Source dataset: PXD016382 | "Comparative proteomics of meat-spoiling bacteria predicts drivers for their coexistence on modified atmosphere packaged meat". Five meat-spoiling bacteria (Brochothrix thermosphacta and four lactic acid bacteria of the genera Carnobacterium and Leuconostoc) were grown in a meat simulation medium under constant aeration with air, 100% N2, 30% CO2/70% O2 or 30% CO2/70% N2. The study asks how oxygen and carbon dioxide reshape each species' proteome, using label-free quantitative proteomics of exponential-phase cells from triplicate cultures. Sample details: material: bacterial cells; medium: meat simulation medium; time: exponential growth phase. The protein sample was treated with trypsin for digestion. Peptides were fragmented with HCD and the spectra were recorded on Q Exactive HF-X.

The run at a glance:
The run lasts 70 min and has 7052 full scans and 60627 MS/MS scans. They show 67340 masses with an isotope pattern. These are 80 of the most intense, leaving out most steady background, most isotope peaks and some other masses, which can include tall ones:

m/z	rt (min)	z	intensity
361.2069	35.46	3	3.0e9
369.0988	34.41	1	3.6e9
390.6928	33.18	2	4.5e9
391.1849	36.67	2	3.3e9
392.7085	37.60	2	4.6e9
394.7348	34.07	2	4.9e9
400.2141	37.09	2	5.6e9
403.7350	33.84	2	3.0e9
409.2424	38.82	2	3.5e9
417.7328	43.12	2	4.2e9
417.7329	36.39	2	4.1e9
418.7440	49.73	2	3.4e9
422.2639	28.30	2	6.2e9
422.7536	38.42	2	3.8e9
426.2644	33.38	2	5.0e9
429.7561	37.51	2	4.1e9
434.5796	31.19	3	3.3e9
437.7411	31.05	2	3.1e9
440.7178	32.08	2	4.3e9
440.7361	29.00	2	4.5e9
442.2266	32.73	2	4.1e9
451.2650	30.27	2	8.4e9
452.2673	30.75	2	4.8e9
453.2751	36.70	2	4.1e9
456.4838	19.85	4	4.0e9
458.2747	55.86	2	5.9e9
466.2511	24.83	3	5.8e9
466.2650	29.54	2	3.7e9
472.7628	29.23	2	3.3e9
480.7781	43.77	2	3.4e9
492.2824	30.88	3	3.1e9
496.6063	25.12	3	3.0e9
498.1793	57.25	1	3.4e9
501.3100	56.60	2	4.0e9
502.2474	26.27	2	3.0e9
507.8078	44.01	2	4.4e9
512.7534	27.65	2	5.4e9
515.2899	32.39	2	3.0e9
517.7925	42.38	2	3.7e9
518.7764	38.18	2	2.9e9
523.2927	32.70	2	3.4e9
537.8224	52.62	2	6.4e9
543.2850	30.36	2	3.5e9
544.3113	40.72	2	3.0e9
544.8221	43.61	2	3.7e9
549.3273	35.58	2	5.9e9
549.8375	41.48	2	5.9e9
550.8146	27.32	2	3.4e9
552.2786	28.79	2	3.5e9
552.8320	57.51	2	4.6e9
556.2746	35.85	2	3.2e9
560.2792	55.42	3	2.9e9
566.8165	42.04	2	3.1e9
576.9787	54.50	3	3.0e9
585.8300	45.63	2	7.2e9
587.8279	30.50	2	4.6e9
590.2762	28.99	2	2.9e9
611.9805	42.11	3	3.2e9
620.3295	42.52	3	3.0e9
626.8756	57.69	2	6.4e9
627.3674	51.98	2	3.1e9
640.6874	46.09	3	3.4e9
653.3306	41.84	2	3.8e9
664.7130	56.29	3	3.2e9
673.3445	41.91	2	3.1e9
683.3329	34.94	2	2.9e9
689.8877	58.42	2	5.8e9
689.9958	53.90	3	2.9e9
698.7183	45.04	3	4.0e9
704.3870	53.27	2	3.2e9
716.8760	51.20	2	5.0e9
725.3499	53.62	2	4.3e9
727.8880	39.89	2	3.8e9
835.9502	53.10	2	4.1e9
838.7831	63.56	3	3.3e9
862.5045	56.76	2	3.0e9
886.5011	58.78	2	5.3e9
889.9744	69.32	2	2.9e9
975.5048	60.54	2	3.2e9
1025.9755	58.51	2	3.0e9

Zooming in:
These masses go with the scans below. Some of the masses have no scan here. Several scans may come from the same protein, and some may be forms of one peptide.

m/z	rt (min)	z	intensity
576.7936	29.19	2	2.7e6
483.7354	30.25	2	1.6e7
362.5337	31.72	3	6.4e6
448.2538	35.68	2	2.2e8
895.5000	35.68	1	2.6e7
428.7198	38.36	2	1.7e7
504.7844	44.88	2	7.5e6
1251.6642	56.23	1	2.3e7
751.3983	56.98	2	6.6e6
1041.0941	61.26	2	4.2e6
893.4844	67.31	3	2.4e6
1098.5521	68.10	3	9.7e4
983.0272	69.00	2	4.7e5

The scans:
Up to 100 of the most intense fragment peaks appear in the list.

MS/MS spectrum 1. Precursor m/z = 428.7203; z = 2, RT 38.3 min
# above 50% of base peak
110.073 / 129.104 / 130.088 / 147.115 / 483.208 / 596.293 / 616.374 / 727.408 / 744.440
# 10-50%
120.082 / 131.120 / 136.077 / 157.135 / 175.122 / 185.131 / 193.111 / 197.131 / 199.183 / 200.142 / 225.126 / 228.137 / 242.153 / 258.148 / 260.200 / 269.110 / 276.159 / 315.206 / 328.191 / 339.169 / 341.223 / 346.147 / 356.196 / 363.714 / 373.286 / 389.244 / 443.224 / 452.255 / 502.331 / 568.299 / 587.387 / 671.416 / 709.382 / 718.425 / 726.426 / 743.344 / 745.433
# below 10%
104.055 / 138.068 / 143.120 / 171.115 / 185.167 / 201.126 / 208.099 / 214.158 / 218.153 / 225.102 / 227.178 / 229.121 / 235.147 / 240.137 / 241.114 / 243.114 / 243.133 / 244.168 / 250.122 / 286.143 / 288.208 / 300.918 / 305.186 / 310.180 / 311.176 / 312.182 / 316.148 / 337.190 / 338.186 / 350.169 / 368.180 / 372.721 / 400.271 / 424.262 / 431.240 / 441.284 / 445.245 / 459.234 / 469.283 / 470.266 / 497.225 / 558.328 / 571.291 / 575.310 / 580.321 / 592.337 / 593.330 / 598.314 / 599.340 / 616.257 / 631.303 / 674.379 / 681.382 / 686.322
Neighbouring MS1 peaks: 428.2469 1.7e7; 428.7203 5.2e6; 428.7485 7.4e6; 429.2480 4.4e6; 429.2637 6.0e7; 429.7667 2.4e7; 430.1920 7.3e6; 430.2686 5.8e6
Likeliest peptide: LGDFNYK 0.70; else something else 0.30
Protein: Phosphoglycerate dehydrogenase (KII88_04620, A0AB35FZK6), if the peptide is right
Assigned peaks:
mz,ion
120.082,imm. F
129.104,y(1)-H2O
130.088,y(1)-NH3
136.077,imm. Y
143.120,a(2)
147.115,y(1)
171.115,b(2)
258.148,a(3)
286.143,b(3)
310.180,y(2)
571.291,y(4)
686.322,y(5)
743.344,y(6)
Further peaks fit a co-eluting peptide: HMVDLIK (2+), giving y(2) 260.200, b(2) 269.110, b(3) 368.180, y(3) 373.286, b(4) 483.208, y(5) 587.387, b(5) 596.293, b(6) 709.382, y(6) 718.425

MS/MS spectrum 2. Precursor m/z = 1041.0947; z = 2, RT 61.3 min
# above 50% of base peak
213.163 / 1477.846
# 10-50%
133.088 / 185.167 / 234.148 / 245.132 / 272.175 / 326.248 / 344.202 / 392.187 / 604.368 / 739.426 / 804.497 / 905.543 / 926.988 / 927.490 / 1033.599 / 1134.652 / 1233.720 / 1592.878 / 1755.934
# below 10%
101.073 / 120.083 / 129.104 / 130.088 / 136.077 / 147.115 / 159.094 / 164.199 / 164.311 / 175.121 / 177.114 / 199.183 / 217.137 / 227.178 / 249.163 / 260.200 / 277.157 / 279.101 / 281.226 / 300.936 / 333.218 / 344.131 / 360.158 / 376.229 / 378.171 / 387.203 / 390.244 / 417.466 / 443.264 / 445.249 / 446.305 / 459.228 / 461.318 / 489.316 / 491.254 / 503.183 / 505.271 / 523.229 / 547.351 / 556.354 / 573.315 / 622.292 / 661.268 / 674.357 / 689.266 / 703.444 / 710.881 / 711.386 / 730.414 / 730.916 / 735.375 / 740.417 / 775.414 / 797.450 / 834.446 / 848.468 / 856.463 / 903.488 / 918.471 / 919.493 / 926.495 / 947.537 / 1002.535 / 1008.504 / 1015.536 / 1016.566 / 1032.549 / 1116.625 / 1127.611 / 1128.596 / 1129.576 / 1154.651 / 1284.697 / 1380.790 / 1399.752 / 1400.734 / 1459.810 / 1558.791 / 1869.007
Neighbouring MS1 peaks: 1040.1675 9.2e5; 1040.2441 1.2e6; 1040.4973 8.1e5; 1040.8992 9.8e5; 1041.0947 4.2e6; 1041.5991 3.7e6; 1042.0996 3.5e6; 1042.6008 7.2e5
Likeliest peptide: VIIYDPFVTQTTVGTLVSK 0.99
Protein: a variant or close relative of Phosphoglycerate dehydrogenase (KII88_04620, A0AB35FZK6)
Assigned peaks:
mz,ion
101.073,imm. Q
120.083,imm. F
129.104,y(1)-H2O
130.088,y(1)-NH3
136.077,imm. Y
147.115,y(1)
185.167,a(2)
199.183,internal II-CO
213.163,b(2)
217.137,internal PF-CO
227.178,internal II
234.148,y(2)
245.132,internal PF
249.163,internal IY-CO
277.157,internal IY
279.101,internal YD
326.248,b(3)
333.218,y(3)
344.202,internal PFV
360.158,internal DPF
390.244,internal IIY
392.187,internal IYD
445.249,internal PFVT
446.305,y(4)
459.228,internal DPFV
461.318,a(4)
489.316,b(4)
505.271,internal IIYD
523.229,internal YDPF
547.351,y(5)
573.315,internal PFVTQ
604.368,y(6)
674.357,internal PFVTQT
703.444,y(7)
730.414,y(14)-H2O++
730.916,y(14)-NH3++
739.426,y(14)++
804.497,y(8)
848.468,b(7)
905.543,y(9)
926.495,y(17)-NH3++
947.537,b(8)
1016.566,y(10)-NH3
1033.599,y(10)
1134.652,y(11)
1233.720,y(12)
1380.790,y(13)
1459.810,b(13)-H2O
1477.846,y(14)
1592.878,y(15)
1755.934,y(16)
1869.007,y(17)

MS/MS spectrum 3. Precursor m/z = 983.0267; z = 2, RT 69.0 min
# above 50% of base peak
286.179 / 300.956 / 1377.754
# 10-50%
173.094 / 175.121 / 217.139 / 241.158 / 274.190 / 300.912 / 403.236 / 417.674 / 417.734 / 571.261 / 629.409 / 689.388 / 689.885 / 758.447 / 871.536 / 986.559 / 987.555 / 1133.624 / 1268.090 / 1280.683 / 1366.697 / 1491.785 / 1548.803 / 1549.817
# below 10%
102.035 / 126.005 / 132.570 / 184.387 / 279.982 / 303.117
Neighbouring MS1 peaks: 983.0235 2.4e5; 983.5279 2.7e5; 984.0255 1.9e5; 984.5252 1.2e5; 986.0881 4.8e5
Likeliest peptide: TAIMGNPFFDIELIEVR 0.99
Protein: Probable nicotinate-nucleotide adenylyltransferase (nadD, A0AB35FX81)
Assigned peaks:
mz,ion
173.094,b(2)
175.121,y(1)
274.190,y(2)
286.179,b(3)
303.117,internal MGN
403.236,y(3)
571.261,b(6)-NH3
629.409,y(5)
689.388,y(11)++
689.885,y(11)++ M+1
758.447,y(6)
871.536,y(7)
986.559,y(8)
987.555,y(8) M+1
1133.624,y(9)
1280.683,y(10)
1377.754,y(11)
1491.785,y(12)
1548.803,y(13)

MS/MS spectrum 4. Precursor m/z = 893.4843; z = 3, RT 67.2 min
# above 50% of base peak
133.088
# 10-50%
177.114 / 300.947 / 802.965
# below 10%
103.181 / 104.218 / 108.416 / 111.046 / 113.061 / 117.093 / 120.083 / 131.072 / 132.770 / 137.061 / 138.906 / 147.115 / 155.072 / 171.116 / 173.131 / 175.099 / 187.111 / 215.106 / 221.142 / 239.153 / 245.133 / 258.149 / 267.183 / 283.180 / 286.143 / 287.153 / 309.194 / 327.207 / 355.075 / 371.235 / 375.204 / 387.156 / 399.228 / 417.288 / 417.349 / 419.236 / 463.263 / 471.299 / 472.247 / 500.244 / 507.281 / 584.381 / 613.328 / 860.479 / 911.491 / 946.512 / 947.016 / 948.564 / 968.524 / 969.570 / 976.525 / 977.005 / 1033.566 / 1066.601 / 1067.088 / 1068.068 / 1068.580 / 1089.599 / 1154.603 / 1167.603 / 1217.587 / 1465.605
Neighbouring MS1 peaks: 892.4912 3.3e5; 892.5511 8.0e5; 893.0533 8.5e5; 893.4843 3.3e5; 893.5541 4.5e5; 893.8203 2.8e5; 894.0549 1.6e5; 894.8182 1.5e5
Likeliest peptide: DVDGIILMTDPFNNAIVQHLPNLK at M+1 0.90
Protein: Phosphoglycerate dehydrogenase (KII88_04620, A0AB35FZK6)
Assigned peaks:
mz,ion
120.083,imm. F
147.115,y(1)
187.111,a(2)
215.106,b(2)
387.156,b(4)
471.299,y(4)
472.247,a(5)
500.244,b(5)
584.381,y(5)
613.328,b(6)
802.965,y(14)++
860.479,y(15)++
948.564,y(8)
976.525,y(17)++
1089.599,y(19)++

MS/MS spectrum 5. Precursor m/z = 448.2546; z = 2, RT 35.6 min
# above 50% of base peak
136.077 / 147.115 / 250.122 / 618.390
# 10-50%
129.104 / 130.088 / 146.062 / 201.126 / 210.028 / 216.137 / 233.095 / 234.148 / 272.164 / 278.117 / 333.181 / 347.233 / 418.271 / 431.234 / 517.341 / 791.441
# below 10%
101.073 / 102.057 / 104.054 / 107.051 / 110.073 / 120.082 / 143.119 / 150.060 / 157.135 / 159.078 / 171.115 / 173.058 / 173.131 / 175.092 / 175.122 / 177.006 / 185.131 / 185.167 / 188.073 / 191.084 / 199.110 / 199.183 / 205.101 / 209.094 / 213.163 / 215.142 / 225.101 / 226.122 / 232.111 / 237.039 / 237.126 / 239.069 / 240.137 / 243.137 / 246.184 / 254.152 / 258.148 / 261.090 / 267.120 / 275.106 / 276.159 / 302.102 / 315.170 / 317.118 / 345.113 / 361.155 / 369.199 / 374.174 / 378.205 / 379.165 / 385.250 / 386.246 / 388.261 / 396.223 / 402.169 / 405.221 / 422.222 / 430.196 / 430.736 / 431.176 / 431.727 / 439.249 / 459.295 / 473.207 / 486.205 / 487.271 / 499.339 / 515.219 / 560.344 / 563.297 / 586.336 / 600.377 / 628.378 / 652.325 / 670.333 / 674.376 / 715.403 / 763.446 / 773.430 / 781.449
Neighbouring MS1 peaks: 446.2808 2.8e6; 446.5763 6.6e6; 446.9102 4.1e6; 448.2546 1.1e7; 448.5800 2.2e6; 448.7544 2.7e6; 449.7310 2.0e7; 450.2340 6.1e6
Likeliest peptide: NYTVALSK 0.99
Protein: Large ribosomal subunit protein bL33 (rpmG, A0A9Q3XS56)
Assigned peaks:
mz,ion
129.104,y(1)-H2O
130.088,y(1)-NH3
136.077,imm. Y
143.119,internal VA-CO
147.115,y(1)
157.135,internal AL-CO
171.115,internal VA
185.131,internal AL
201.126,y(4)-NH3++
216.137,y(2)-H2O
234.148,y(2)
250.122,a(2)
254.152,internal TVA-H2O
261.090,b(2)-NH3
272.164,internal TVA
278.117,b(2)
347.233,y(3)
361.155,b(3)-H2O
379.165,b(3)
385.250,internal TVAL
418.271,y(4)
439.249,prec-H2O++
517.341,y(5)
600.377,y(6)-H2O
618.390,y(6)
763.446,y(7)-H2O
781.449,y(7)

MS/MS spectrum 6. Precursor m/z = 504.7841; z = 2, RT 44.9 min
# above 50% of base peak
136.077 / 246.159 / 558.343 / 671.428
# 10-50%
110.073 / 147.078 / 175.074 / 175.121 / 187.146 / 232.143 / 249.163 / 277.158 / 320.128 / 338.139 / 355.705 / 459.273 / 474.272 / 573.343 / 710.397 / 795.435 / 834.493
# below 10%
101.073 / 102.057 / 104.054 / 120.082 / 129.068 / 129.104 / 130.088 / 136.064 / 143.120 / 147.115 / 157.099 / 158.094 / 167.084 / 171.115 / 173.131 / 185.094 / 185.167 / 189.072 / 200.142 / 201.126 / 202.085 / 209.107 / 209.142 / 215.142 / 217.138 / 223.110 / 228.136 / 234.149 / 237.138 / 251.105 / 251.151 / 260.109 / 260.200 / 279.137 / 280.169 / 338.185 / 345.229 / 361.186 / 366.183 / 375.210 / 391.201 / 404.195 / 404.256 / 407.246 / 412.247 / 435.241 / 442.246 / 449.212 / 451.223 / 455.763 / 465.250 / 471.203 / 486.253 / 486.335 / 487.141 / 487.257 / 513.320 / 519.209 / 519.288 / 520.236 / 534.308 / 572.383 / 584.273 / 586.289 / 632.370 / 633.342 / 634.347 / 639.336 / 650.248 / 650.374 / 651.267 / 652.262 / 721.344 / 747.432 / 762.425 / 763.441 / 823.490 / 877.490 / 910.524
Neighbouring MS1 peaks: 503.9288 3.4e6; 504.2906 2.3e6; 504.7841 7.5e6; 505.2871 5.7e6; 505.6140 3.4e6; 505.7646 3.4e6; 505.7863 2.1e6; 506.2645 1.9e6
Likeliest peptide: SSYLVNLGR 0.99
Protein: Phosphoglycerate dehydrogenase (KII88_04620, A0AB35FZK6)
Assigned peaks:
mz,ion
136.077,imm. Y
143.120,internal LG-CO
147.078,a(2)
158.094,y(1)-NH3
171.115,internal LG
175.074,b(2)
175.121,y(1)
200.142,internal NL-CO
223.110,internal SY-CO
228.136,internal NL
232.143,y(2)
249.163,internal YL-CO
251.105,internal SY
277.158,internal YL
320.128,b(3)-H2O
338.139,b(3)
345.229,y(3)
442.246,y(4)-NH3
451.223,b(4)
459.273,y(4)
558.343,y(5)
671.428,y(6)
834.493,y(7)

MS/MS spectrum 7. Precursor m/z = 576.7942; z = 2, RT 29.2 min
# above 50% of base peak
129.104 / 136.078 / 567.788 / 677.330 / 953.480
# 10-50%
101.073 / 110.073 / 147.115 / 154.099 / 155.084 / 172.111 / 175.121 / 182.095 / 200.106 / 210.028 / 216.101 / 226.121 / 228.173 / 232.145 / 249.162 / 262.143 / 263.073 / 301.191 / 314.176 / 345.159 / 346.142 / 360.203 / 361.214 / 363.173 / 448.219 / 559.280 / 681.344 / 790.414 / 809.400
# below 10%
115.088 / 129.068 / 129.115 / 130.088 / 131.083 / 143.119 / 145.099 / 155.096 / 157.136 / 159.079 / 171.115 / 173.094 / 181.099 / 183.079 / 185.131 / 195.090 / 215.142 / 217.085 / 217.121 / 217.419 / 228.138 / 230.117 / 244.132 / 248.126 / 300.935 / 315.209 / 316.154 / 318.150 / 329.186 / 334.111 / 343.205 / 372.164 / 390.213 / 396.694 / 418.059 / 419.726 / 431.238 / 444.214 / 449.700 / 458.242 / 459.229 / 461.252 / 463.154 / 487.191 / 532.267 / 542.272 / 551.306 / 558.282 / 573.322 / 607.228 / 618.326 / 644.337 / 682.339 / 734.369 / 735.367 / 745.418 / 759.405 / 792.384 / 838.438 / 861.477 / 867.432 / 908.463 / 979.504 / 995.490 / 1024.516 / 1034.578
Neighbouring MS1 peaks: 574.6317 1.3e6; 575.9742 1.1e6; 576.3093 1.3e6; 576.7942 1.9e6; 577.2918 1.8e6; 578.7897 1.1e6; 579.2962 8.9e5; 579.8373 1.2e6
Likeliest peptide: QAYITQSEGR 0.99
Protein: Ribonuclease M5 (rnmV, A0AB35G1U2)
Assigned peaks:
mz,ion
101.073,a(1)
129.115,imm. R
136.078,imm. Y
172.111,a(2)
175.121,y(1)
182.095,b(2)-H2O
183.079,b(2)-NH3
200.106,b(2)
215.142,internal IT
216.101,internal QS
217.085,internal SE
230.117,internal TQ
232.145,y(2)
343.205,internal ITQ
345.159,b(3)-H2O
346.142,b(3)-NH3
363.173,b(3)
448.219,y(4)
458.242,b(4)-H2O
459.229,b(4)-NH3
567.788,prec-H2O++
677.330,y(6)
790.414,y(7)
953.480,y(8)
1024.516,y(9)

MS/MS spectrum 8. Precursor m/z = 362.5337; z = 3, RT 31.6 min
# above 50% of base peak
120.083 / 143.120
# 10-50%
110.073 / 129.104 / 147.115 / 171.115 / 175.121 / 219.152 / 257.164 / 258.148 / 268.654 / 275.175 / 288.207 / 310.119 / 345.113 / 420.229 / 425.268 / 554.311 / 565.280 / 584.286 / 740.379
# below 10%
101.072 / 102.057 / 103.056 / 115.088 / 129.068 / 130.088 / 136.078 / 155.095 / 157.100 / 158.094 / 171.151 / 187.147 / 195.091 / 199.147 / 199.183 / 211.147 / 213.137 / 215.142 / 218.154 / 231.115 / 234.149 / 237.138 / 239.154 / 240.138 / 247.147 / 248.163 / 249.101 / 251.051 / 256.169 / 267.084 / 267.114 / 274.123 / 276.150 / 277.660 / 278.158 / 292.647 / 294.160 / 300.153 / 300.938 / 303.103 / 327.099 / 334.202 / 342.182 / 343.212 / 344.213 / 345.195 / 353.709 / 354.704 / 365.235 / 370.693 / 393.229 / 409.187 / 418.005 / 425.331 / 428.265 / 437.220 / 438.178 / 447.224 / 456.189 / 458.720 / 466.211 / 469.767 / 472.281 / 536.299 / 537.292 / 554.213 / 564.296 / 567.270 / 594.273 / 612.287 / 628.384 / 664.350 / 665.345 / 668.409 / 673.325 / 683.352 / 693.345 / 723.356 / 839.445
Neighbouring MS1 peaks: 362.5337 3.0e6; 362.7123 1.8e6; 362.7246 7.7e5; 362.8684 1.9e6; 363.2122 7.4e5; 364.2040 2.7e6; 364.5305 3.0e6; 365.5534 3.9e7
Likeliest peptide: FVVGVHGDQK 0.99
Protein: Probable nicotinate-nucleotide adenylyltransferase (nadD, A0AB35FX81)
Assigned peaks:
mz,ion
101.072,imm. Q
110.073,imm. H
120.083,imm. F
129.104,y(1)-H2O
130.088,y(1)-NH3
147.115,y(1)
219.152,a(2)
247.147,b(2)
256.169,internal VVG
257.164,y(2)-H2O
258.148,y(2)-NH3
275.175,y(2)
292.647,y(5)++
294.160,internal GVH
310.119,internal HGD
342.182,y(6)++
370.693,y(7)++
393.229,internal VGVH
409.187,internal VHGD
420.229,y(8)++
438.178,internal HGDQ
447.224,y(4)
469.767,y(9)++
584.286,y(5)
665.345,y(6)-H2O
683.352,y(6)
723.356,y(7)-NH3
740.379,y(7)
839.445,y(8)

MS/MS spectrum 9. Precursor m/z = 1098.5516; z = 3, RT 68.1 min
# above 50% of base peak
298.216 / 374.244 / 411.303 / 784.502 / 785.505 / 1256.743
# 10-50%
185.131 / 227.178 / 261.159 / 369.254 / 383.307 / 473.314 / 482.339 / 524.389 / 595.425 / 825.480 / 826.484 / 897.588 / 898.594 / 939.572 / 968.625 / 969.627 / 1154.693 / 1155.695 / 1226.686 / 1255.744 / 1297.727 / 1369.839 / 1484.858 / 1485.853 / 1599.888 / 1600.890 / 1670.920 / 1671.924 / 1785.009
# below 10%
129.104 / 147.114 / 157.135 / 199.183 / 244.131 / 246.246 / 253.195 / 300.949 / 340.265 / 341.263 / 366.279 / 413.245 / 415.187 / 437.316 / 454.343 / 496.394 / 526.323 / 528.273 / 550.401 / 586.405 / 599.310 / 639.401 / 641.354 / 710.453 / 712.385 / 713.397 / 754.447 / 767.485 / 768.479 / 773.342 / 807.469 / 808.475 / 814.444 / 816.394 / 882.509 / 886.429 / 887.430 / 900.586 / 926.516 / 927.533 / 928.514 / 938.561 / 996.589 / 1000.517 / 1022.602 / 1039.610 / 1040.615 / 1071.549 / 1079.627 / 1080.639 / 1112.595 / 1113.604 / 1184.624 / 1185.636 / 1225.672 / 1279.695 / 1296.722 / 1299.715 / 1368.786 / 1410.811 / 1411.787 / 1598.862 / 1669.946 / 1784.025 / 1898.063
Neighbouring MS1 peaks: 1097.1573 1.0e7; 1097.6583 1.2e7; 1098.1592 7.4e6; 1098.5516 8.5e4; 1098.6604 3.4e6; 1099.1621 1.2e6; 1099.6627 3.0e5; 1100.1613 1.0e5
Likeliest peptide: unidentified

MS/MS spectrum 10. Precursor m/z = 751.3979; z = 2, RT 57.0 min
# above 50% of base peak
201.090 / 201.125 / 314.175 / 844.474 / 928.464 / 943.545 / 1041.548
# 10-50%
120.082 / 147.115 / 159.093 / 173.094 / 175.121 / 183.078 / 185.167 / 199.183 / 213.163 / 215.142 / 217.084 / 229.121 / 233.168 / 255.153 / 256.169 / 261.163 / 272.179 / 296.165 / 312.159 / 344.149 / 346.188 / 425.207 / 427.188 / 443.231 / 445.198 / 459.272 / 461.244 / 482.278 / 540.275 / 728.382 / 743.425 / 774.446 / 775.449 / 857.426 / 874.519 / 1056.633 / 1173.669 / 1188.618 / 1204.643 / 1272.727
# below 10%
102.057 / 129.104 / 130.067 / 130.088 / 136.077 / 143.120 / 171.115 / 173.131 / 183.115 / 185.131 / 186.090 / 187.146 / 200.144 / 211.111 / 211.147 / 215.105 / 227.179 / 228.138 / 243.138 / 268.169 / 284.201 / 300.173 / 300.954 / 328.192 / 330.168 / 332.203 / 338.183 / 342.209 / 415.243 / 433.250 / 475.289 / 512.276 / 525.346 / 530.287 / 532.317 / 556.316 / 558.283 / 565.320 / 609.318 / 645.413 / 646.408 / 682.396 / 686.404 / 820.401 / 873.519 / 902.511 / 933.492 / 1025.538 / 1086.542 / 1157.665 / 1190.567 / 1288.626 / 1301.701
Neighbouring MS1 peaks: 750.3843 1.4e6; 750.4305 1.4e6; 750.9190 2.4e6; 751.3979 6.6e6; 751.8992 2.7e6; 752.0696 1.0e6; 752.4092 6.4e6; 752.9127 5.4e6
Likeliest peptide: EALFIAEYNLYR 0.99
Protein: Probable nicotinate-nucleotide adenylyltransferase (nadD, A0AB35FX81)
Assigned peaks:
mz,ion
102.057,a(1)
120.082,imm. F
136.077,imm. Y
173.094,a(2)
175.121,y(1)
183.078,b(2)-H2O
201.090,b(2)
296.165,b(3)-H2O
314.175,b(3)
332.203,internal ALF
338.183,y(2)
433.250,a(4)
443.231,b(4)-H2O
461.244,b(4)
512.276,y(8)-H2O++
556.316,b(5)-H2O
565.320,y(4)
728.382,y(5)
857.426,y(6)
928.464,y(7)
1041.548,y(8)
1188.618,y(9)
1301.701,y(10)
Further peaks fit a co-eluting peptide: DIDTIVTGNILGNR (2+), giving b(2) 229.121, b(3) 344.149, y(3) 346.188, b(4) 445.198, y(4) 459.272, b(5) 558.283, y(6) 686.404, y(7) 743.425, y(8) 844.474, y(9) 943.545, y(10) 1056.633

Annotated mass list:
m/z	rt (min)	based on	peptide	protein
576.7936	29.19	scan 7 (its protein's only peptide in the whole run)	QAYITQSEGR	rnmV (rests on one peptide)
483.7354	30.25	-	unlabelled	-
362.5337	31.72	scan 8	FVVGVHGDQK	nadD
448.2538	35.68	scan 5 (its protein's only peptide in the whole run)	NYTVALSK	rpmG (rests on one peptide)
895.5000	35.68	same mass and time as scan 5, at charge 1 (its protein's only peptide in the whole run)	NYTVALSK	rpmG (rests on one peptide)
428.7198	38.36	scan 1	LGDFNYK (uncertain)	Phosphoglycerate dehydrogenase (A0AB35FZK6), if the peptide is right
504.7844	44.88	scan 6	SSYLVNLGR	Phosphoglycerate dehydrogenase (A0AB35FZK6)
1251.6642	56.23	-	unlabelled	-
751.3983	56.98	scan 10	EALFIAEYNLYR	nadD
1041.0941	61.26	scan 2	VIIYDPFVTQTTVGTLVSK	a variant or close relative of Phosphoglycerate dehydrogenase (A0AB35FZK6)
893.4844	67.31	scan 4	DVDGIILMTDPFNNAIVQHLPNLK at M+1	Phosphoglycerate dehydrogenase (A0AB35FZK6)
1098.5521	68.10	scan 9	unlabelled	-
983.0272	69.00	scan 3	TAIMGNPFFDIELIEVR	nadD

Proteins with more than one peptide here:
- Scans 2, 4 and 6: 3 peptides of Phosphoglycerate dehydrogenase (KII88_04620, A0AB35FZK6) or of its close relatives. Scan 1 may belong here too.
- Scans 3, 8 and 10: 3 peptides of Probable nicotinate-nucleotide adenylyltransferase (nadD, A0AB35FX81). These scans cover residues 82-98, 148-157 and 197-208 of its 212 residues.